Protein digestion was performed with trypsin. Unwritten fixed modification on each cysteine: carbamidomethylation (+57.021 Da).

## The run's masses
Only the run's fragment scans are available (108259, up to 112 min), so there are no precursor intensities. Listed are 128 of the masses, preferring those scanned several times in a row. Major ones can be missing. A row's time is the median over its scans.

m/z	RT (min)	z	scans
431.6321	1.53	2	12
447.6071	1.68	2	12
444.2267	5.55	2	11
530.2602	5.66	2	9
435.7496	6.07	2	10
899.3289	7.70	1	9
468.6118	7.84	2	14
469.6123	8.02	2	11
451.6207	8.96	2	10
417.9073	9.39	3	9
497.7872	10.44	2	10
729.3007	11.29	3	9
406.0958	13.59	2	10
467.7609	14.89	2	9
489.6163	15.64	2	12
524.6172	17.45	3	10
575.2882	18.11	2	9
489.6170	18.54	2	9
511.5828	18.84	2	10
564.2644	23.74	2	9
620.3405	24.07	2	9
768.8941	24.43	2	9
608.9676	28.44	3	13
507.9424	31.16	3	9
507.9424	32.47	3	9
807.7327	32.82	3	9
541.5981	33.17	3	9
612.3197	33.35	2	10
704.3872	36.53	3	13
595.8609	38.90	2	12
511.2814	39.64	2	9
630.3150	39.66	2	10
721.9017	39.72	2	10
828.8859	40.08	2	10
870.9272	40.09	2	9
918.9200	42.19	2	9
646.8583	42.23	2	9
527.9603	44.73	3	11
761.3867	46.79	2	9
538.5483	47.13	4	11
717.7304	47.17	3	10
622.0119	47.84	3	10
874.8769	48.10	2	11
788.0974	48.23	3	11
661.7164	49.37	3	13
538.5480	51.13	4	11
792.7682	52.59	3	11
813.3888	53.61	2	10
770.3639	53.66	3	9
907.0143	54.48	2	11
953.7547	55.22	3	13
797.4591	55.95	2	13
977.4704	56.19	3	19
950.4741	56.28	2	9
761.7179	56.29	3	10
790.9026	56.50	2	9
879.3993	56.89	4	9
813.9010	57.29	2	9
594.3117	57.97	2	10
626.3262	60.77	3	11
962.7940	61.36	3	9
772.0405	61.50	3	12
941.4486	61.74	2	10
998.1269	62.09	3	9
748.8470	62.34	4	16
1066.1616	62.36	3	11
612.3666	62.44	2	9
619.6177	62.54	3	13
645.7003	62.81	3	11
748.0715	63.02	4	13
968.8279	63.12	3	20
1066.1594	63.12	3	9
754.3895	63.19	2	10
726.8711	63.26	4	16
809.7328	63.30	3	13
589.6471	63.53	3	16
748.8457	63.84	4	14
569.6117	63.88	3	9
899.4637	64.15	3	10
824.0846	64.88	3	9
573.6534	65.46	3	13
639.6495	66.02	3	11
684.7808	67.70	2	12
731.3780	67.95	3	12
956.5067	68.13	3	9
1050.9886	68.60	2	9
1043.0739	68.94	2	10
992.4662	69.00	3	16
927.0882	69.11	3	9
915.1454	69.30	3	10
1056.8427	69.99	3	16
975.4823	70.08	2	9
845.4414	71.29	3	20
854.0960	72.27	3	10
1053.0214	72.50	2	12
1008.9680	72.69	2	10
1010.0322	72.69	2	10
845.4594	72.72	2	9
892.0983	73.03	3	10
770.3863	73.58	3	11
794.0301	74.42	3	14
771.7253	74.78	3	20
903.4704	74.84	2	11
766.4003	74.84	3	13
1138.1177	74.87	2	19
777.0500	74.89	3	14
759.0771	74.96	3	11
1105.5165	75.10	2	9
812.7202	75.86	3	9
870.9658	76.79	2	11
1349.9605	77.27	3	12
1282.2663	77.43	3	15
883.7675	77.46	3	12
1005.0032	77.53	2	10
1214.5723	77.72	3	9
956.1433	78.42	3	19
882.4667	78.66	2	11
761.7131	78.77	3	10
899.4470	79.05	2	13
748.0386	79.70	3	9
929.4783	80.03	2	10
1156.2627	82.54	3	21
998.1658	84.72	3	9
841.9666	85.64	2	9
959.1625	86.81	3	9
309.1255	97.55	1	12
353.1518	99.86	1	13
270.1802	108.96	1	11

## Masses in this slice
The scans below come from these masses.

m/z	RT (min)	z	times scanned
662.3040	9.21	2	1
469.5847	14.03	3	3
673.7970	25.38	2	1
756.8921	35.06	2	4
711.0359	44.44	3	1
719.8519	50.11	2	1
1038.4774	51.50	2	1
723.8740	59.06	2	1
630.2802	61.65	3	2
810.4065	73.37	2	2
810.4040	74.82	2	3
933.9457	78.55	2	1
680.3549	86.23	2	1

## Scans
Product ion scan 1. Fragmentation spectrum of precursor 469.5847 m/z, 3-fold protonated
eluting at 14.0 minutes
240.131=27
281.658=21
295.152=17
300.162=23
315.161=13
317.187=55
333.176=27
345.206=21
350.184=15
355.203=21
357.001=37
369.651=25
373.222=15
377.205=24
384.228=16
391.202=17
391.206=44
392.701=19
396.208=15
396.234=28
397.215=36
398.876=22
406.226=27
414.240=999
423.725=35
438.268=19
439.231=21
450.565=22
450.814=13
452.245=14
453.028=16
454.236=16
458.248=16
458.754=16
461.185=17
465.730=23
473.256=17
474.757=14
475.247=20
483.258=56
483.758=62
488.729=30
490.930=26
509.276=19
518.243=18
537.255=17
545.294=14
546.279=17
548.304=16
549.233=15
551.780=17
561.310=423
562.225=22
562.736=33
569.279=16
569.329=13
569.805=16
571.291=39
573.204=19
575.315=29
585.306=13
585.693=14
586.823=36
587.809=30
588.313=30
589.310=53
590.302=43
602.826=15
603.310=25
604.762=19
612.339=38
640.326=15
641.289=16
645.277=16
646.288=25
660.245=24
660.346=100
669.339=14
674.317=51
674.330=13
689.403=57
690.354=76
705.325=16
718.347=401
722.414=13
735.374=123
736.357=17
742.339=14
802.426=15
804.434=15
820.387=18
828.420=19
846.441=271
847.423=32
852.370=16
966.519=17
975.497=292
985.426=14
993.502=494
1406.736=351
Interpretation: SFRPTEKFPAAR
Est. probability: 0.99
Explained peaks: 240.131 = internal PAA | 295.152 = b5^2 | 300.162 = y3-17 | 317.187 = y3 | 345.206 = y6^2 | 373.222 = internal KFP | 391.206 = b3 | 396.234 = y4-18 | 397.215 = y4-17 | 414.240 = y4 | 423.725 = b7^2 | 561.310 = y5 | 571.291 = b5-18 | 586.823 = y10^2 | 589.310 = b5 | 603.310 = internal PTEKF | 689.403 = y6 | 690.354 = a6 | 718.347 = b6 | 828.420 = b7-18 | 846.441 = b7 | 975.497 = b8-18 | 993.502 = b8 | 1406.736 = parent

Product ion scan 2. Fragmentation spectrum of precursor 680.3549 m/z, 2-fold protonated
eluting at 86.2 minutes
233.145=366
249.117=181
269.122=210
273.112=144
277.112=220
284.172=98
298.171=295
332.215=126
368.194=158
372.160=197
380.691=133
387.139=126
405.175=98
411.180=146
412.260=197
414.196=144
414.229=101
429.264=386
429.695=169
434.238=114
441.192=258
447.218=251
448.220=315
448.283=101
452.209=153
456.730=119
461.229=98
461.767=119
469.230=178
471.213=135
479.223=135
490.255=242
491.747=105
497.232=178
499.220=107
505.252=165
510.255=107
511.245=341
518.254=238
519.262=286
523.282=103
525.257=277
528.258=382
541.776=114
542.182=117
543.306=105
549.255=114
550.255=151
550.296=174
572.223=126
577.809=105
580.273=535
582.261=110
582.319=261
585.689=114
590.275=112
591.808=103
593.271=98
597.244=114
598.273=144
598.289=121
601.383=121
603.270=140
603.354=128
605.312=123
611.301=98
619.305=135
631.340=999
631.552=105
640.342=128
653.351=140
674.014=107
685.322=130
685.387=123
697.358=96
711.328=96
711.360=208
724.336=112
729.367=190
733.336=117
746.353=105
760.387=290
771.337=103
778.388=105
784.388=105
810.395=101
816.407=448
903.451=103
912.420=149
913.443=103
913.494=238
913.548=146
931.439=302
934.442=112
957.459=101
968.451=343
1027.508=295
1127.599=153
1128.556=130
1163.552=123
Interpretation: GLFEALEGNPVTI
Est. probability: 0.99
Explained peaks: 233.145 = y2 | 269.122 = internal GNP | 298.171 = internal PVT | 332.215 = y3 | 414.196 = internal LEGN | 429.264 = y4 | 447.218 = b4 | 518.254 = b5 | 543.306 = y5 | 582.319 = y6-18 | 631.340 = b6 | 711.360 = y7-18 | 729.367 = y7 | 760.387 = b7 | 903.451 = a9 | 913.443 = b9-18 | 913.494 = y9 | 931.439 = b9

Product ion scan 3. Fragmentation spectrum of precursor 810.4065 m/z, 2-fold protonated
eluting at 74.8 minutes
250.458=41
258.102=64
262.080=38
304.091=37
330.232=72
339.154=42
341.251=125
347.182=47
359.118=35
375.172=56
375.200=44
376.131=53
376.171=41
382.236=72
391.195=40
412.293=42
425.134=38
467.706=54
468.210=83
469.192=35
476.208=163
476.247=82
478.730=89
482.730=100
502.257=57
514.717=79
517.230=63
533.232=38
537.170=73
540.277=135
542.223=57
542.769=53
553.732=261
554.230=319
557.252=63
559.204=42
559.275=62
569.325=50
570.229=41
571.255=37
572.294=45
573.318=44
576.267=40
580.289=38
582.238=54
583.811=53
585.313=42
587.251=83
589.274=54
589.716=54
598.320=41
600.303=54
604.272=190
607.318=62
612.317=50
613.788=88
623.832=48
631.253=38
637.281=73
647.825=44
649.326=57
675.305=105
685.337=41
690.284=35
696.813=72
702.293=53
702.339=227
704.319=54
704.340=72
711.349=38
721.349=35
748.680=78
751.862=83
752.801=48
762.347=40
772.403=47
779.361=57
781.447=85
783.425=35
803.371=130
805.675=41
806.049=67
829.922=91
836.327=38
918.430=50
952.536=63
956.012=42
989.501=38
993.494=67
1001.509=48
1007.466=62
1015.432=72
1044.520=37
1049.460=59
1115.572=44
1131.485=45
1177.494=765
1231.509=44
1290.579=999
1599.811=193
Interpretation: NM(ox)ITGAAQMDGAILVV
Est. probability: 0.99
Explained peaks: 375.172 = b3 | 476.208 = b4 | 533.232 = b5 | 540.277 = b6-64 | 587.251 = b6-17 | 604.272 = b6 | 675.305 = b7 | 803.371 = b8 | 1049.460 = b10 | 1177.494 = b12 | 1290.579 = b13

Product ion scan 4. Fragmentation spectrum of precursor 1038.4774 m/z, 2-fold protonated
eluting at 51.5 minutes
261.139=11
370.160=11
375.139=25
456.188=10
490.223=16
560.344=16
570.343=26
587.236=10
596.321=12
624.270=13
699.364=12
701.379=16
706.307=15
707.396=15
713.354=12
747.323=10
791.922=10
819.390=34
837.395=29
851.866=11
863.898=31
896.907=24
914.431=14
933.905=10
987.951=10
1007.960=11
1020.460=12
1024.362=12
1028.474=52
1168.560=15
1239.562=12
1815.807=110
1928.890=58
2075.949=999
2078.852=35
Interpretation: FTTTGDTICDEQHPVILE
Est. probability: 0.90
Explained peaks: 261.139 = y2 | 490.223 = b5-18 | 570.343 = y5 | 706.307 = b7-18 | 707.396 = y6 | 819.390 = b8-18 | 837.395 = b8 | 851.866 = b15^2 | 863.898 = y15^2 | 914.431 = y16^2 | 1239.562 = y10 | 1815.807 = b16 | 1928.890 = b17 | 2075.949 = parent

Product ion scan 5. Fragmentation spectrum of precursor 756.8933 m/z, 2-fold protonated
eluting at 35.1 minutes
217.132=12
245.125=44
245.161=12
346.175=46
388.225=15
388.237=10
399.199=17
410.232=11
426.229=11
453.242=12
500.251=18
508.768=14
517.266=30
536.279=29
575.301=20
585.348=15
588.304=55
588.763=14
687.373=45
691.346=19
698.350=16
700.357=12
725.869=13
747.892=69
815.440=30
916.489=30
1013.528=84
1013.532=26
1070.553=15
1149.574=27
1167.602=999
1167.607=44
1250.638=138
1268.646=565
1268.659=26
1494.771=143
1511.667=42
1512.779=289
Interpretation: IMTPGPTQVAENVR
Est. probability: 0.99
Explained peaks: 217.132 = a2 | 346.175 = b3 | 388.225 = y3 | 426.229 = internal PTQV | 500.251 = b5 | 517.266 = y4 | 575.301 = y11-18^2 | 588.304 = y5 | 687.373 = y6 | 691.346 = y13-18^2 | 698.350 = b7 | 700.357 = y13^2 | 747.892 = parent-18^2 | 815.440 = y7 | 916.489 = y8 | 1013.532 = y9 | 1070.553 = y10 | 1149.574 = y11-18 | 1167.607 = y11 | 1250.638 = y12-18 | 1268.659 = y12 | 1512.779 = parent

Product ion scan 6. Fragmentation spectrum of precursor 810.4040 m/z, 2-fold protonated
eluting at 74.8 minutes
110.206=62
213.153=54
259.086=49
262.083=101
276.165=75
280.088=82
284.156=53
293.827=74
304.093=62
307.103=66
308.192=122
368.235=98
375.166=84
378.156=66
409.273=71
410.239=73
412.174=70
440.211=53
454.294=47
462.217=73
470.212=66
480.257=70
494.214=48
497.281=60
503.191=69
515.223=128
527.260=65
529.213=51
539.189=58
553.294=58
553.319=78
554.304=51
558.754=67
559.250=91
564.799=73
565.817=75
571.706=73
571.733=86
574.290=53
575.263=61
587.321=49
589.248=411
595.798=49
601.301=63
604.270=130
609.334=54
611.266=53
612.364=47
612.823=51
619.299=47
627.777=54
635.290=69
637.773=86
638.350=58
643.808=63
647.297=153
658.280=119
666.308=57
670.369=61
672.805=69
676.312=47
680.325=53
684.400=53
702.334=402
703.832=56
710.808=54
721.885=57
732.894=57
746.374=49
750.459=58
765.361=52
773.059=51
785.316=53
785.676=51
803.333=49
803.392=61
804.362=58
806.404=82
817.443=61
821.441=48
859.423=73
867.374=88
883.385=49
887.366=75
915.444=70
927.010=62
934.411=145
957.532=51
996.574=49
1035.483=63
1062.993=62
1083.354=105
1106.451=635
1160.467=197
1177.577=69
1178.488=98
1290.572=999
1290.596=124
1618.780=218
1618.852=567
Same precursor as scan 3 and at about the same time. The peaks in common include that scan's b3, b6 and b13.
Interpretation: NM(ox)ITGAAQMDGAILVV
Est. probability: 0.90
Explained peaks: 262.083 = b2 | 304.093 = internal MDG | 375.166 = b3 | 515.223 = b5-18 | 604.270 = b6 | 658.280 = b7-17 | 817.443 = y8 | 934.411 = b9 | 1106.451 = b11 | 1160.467 = b12-17 | 1290.572 = b13

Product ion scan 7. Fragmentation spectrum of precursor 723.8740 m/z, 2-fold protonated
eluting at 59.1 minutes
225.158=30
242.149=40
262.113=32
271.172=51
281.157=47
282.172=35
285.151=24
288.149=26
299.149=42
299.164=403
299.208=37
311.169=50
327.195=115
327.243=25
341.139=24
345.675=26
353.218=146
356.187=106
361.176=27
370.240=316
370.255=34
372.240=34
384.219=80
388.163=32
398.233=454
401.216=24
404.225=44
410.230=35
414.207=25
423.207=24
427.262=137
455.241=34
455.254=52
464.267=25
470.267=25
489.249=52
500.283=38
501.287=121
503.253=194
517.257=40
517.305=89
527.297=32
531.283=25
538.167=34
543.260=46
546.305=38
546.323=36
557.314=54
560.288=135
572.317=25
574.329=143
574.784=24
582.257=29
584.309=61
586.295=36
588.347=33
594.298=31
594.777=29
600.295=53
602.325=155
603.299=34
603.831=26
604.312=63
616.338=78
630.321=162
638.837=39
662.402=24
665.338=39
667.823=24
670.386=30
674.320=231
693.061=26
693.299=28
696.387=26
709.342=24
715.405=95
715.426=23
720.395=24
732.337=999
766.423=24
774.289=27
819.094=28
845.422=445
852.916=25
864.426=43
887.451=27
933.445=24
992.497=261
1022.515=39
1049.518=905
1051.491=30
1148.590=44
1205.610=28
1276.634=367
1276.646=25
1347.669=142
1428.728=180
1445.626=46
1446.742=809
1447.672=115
Interpretation: VAAGVGFLGDAWQR
Est. probability: 0.99
Explained peaks: 242.149 = b3 | 281.157 = b4-18 | 285.151 = internal AGVG | 299.164 = b4 | 370.240 = a5 | 398.233 = b5 | 414.207 = y7-18^2 | 423.207 = y7^2 | 427.262 = a6 | 455.254 = b6 | 489.249 = y3 | 543.260 = y4-17 | 560.288 = y4 | 574.329 = a7 | 574.784 = y10^2 | 584.309 = b7-18 | 594.298 = y11-18^2 | 594.777 = y11-17^2 | 602.325 = b7 | 603.299 = y11^2 | 630.321 = y12-17^2 | 638.837 = y12^2 | 665.338 = y13-18^2 | 715.405 = b8 | 732.337 = y6 | 845.422 = y7 | 887.451 = b10 | 992.497 = y8 | 1049.518 = y9 | 1148.590 = y10 | 1205.610 = y11 | 1276.646 = y12 | 1347.669 = y13 | 1446.742 = parent

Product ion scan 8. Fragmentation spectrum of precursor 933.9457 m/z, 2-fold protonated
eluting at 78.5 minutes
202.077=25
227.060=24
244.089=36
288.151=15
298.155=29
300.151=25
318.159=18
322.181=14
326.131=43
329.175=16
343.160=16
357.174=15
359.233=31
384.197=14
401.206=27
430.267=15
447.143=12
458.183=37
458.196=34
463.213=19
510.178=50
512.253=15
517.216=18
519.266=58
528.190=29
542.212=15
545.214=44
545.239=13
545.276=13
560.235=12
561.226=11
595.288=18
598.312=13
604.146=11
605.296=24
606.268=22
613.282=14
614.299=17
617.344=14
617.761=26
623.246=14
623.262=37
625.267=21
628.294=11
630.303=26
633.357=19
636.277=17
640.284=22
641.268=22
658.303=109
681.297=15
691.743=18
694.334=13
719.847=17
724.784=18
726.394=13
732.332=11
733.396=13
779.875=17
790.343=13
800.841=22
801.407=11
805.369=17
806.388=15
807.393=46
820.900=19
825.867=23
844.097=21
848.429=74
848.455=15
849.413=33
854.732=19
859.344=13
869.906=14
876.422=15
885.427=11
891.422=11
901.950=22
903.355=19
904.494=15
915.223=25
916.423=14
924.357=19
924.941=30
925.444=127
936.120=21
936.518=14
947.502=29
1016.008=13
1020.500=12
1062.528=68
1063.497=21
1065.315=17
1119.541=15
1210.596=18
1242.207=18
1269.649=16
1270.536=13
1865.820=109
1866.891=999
Interpretation: QDVDSIFDVDTICALR
Est. probability: 0.99
Explained peaks: 244.089 = b2 | 326.131 = b3-17 | 343.160 = b3 | 359.233 = y3 | 458.183 = b4 | 463.213 = internal DSIF | 519.266 = y4 | 528.190 = b5-17 | 545.214 = b5 | 605.296 = y10^2 | 630.303 = a6 | 640.284 = b6-18 | 641.268 = b6-17 | 658.303 = b6 | 733.396 = y6 | 805.369 = b7 | 848.429 = y7 | 869.906 = y15^2 | 903.355 = b8-17 | 924.941 = parent-18^2 | 925.444 = parent-17^2 | 947.502 = y8 | 1062.528 = y9

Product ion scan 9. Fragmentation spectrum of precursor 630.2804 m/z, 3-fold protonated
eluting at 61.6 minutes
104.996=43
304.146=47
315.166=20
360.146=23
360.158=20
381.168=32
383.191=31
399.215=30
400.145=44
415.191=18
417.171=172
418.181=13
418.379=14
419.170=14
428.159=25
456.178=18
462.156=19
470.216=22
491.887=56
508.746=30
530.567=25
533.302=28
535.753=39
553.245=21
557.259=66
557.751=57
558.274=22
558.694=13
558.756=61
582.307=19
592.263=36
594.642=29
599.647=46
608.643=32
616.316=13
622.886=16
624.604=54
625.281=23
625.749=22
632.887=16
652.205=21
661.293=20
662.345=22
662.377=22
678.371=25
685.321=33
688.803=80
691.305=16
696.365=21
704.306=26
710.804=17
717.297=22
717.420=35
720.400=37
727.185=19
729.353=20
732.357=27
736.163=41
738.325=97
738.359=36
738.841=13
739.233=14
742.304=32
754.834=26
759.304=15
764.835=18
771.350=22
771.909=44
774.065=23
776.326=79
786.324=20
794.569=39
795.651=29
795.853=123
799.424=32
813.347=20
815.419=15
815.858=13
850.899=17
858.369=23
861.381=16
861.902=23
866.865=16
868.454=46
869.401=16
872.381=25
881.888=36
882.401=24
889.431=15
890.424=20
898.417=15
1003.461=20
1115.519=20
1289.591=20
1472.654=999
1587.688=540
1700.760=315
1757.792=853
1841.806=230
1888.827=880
Interpretation: MGIDPFDIREMNCYK
Est. probability: 0.95
Explained peaks: 383.191 = internal GIDP | 470.216 = y3 | 557.259 = y8^2 | 624.604 = parent-17^3 | 661.293 = b6 | 776.326 = b7 | 850.899 = y13^2 | 1472.654 = y11 | 1587.688 = y12 | 1700.760 = y13 | 1757.792 = y14 | 1888.827 = parent

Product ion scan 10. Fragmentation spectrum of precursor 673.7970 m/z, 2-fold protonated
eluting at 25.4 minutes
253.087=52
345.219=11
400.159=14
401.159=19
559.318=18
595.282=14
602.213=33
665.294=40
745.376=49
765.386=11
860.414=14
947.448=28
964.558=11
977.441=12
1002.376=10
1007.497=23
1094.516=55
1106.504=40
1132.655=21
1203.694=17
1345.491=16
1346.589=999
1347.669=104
Interpretation: HDFSDADVDGLR
Est. probability: 0.99
Explained peaks: 345.219 = y3 | 400.159 = b3 | 559.318 = y5 | 602.213 = b5 | 665.294 = parent-17^2 | 745.376 = y7 | 860.414 = y8 | 947.448 = y9 | 1002.376 = b9 | 1094.516 = y10 | 1346.589 = parent

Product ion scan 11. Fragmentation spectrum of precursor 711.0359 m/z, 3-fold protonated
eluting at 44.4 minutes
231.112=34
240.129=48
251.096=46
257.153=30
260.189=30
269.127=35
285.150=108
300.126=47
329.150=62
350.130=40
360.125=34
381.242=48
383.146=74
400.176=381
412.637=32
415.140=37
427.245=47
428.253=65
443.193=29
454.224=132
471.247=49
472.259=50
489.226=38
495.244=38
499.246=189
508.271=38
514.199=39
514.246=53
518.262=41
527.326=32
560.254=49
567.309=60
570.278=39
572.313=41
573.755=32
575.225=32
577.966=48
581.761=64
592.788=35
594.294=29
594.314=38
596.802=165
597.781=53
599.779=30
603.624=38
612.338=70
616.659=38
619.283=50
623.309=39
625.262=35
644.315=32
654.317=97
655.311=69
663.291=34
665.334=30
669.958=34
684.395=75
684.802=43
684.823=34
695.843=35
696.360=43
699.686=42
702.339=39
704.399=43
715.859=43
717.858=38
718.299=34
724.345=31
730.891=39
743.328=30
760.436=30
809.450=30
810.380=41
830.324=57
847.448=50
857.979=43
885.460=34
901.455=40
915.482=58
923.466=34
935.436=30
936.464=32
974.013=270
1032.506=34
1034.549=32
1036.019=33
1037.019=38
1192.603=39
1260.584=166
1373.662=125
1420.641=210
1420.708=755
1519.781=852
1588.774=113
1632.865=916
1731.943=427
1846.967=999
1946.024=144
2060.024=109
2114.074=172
Interpretation: ANVDVIVIDSAHGHSENILK
Est. probability: 0.99
Explained peaks: 285.150 = b3 | 400.176 = b4 | 499.246 = b5 | 594.314 = b6-18 | 596.802 = y11^2 | 612.338 = b6 | 654.317 = y12^2 | 702.339 = y13-17^2 | 915.482 = y17-17^2 | 936.464 = b18^2 | 1034.549 = y9 | 1192.603 = y11 | 1420.708 = y13 | 1519.781 = y14 | 1632.865 = y15 | 1731.943 = y16 | 1846.967 = y17 | 1946.024 = y18

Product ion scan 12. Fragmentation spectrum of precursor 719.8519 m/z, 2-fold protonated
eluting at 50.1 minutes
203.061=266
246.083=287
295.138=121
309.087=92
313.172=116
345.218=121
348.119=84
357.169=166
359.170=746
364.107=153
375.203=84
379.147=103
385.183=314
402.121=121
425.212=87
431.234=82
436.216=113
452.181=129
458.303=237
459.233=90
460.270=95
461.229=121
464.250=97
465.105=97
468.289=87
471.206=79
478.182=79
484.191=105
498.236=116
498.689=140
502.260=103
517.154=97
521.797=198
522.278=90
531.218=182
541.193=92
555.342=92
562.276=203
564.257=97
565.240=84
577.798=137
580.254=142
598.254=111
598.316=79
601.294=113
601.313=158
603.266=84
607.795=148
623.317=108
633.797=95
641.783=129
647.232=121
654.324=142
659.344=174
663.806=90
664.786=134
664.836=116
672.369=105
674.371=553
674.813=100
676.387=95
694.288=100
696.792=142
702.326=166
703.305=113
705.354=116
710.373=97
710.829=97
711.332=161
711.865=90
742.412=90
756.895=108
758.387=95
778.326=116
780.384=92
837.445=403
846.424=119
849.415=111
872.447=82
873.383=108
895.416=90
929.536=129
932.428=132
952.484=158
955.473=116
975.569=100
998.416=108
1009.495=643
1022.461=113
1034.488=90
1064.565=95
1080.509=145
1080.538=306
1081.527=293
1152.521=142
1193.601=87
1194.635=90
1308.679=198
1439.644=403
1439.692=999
Interpretation: MNLAGDYSELAVR
Est. probability: 0.99
Explained peaks: 246.083 = b2 | 345.218 = y3 | 357.169 = internal LAGD | 359.170 = b3 | 458.303 = y4 | 654.324 = y12^2 | 674.371 = y6 | 710.829 = parent-18^2 | 711.332 = parent-17^2 | 837.445 = y7 | 952.484 = y8 | 1009.495 = y9 | 1080.538 = y10 | 1193.601 = y11

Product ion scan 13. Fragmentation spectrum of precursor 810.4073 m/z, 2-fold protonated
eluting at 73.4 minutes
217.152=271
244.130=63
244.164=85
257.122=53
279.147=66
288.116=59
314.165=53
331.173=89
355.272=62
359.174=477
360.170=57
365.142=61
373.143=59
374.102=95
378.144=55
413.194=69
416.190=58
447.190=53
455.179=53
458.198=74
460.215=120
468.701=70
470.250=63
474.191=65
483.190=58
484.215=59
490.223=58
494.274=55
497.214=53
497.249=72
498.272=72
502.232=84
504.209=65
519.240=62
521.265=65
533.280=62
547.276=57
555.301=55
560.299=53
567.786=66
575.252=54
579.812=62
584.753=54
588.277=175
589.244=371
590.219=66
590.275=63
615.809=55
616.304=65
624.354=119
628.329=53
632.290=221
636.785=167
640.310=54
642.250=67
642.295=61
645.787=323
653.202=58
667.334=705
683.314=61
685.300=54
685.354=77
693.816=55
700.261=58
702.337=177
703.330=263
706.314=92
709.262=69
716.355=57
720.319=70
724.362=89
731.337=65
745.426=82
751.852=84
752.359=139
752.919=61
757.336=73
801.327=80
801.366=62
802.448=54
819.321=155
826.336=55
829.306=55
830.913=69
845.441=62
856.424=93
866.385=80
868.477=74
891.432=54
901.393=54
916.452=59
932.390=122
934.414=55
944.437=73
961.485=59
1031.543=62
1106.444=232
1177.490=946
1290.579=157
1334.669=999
Same precursor as scan 6. A modification may sit on another residue here, which would move the fragments between the two sites. Shared peaks include that scan's b9, b11 and b13.
Interpretation: NMITGAAQM(ox)DGAILVV
Est. probability: 0.99
Explained peaks: 217.152 = y2 | 331.173 = a3 | 359.174 = b3 | 460.215 = b4 | 588.277 = b6 | 642.295 = b7-17 | 934.414 = b9 | 961.485 = y9 | 1106.444 = b11 | 1177.490 = b12 | 1290.579 = b13

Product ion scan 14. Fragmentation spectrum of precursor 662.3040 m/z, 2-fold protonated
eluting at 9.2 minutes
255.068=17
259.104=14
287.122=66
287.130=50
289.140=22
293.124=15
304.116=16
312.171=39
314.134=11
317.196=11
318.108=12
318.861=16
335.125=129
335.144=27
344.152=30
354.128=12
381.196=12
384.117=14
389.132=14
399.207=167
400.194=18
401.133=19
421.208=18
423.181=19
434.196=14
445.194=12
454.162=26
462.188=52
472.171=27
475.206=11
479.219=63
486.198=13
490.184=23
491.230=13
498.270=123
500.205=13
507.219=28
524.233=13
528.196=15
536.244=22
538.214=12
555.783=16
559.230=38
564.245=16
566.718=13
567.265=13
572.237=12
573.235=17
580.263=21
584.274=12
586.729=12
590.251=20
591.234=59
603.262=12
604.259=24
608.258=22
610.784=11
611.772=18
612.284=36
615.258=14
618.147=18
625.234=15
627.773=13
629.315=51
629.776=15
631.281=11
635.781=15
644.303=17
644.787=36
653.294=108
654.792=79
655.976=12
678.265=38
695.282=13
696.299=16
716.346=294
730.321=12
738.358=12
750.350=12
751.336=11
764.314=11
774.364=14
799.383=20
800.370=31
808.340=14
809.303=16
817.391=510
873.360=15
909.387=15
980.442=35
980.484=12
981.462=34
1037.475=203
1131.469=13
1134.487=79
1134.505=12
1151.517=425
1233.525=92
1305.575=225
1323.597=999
Interpretation: TANGYTSMVSHR
Est. probability: 0.99
Explained peaks: 287.130 = b3 | 312.171 = y2 | 344.152 = b4 | 381.196 = y3-18 | 399.207 = y3 | 400.194 = y7-18^2 | 479.219 = a5 | 490.184 = b5-17 | 498.270 = y4 | 507.219 = b5 | 590.251 = b6-18 | 591.234 = b6-17 | 603.262 = y11-17^2 | 608.258 = b6 | 612.284 = y5-17 | 629.315 = y5 | 653.294 = parent-18^2 | 678.265 = b7-17 | 716.346 = y6 | 799.383 = y7-18 | 800.370 = y7-17 | 809.303 = b8-17 | 817.391 = y7 | 1037.475 = y9 | 1131.469 = b11-18 | 1134.487 = y10-17 | 1151.517 = y10 | 1323.597 = parent

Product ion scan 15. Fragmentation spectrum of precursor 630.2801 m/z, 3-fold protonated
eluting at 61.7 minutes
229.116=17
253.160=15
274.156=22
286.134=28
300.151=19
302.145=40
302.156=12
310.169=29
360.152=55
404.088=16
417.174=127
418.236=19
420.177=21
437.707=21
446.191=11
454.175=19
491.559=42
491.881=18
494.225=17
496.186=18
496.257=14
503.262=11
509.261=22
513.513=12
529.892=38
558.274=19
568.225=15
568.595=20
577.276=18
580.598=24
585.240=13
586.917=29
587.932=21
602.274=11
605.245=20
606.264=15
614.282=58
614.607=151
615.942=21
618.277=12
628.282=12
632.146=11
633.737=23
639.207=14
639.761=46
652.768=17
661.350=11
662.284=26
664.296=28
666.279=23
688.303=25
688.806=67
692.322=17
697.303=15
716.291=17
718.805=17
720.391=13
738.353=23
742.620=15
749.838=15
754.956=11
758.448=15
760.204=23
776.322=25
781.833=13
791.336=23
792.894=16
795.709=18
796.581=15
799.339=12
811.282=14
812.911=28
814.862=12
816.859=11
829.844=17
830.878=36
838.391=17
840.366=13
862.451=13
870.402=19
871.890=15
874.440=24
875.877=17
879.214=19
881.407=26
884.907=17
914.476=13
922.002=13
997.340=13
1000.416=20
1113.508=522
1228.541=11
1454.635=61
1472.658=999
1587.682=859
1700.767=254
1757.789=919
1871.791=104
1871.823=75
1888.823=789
The same precursor as scan 9 and at about the same time. Recurring here: scan 9's b7, y11, y12, y13 and y14.
Interpretation: MGIDPFDIREMNCYK
Est. probability: 0.99
Explained peaks: 229.116 = internal ID | 274.156 = a3 | 302.156 = b3 | 310.169 = y2 | 360.152 = internal DPF | 417.174 = b4 | 606.264 = y9-17^2 | 688.303 = y10^2 | 776.322 = b7 | 870.402 = y14-18^2 | 1000.416 = y7 | 1113.508 = y8 | 1228.541 = y9 | 1454.635 = y11-18 | 1472.658 = y11 | 1587.682 = y12 | 1700.767 = y13 | 1757.789 = y14 | 1888.823 = parent

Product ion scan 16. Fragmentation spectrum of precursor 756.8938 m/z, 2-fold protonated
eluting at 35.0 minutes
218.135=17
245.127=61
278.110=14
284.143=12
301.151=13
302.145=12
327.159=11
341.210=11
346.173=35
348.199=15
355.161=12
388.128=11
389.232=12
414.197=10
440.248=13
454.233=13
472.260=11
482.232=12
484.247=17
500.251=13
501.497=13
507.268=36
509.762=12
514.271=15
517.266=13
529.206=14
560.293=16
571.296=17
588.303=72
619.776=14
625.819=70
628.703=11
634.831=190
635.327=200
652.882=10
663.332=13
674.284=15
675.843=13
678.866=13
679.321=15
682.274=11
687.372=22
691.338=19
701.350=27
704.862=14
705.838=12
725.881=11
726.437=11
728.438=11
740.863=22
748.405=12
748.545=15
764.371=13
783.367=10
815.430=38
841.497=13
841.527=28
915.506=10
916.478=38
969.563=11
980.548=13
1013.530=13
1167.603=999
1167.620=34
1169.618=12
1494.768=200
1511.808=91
The same precursor as scan 5 and at about the same time. The peaks in common include scan 5's b5, y4, y5, y6, y7, y8, y9 and y11.
Interpretation: IMTPGPTQVAENVR
Est. probability: 0.99
Explained peaks: 245.127 = b2 | 346.173 = b3 | 414.197 = internal VAEN | 482.232 = b5-18 | 500.251 = b5 | 507.268 = y9^2 | 517.266 = y4 | 588.303 = y5 | 625.819 = y12-18^2 | 634.831 = y12^2 | 635.327 = y12^2 M+1 | 687.372 = y6 | 691.338 = y13-18^2 | 815.430 = y7 | 916.478 = y8 | 1013.530 = y9 | 1167.620 = y11

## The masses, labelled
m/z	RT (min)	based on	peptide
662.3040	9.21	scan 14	TANGYTSMVSHR
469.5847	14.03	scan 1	SFRPTEKFPAAR
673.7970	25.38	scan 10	HDFSDADVDGLR
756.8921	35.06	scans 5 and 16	IMTPGPTQVAENVR
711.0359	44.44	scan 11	ANVDVIVIDSAHGHSENILK
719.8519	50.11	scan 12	MNLAGDYSELAVR
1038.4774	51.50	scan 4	FTTTGDTICDEQHPVILE
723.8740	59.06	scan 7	VAAGVGFLGDAWQR
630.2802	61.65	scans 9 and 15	MGIDPFDIREMNCYK
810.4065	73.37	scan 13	NMITGAAQM(ox)DGAILVV
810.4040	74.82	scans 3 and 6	NM(ox)ITGAAQMDGAILVV
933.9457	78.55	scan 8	QDVDSIFDVDTICALR
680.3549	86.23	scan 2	GLFEALEGNPVTI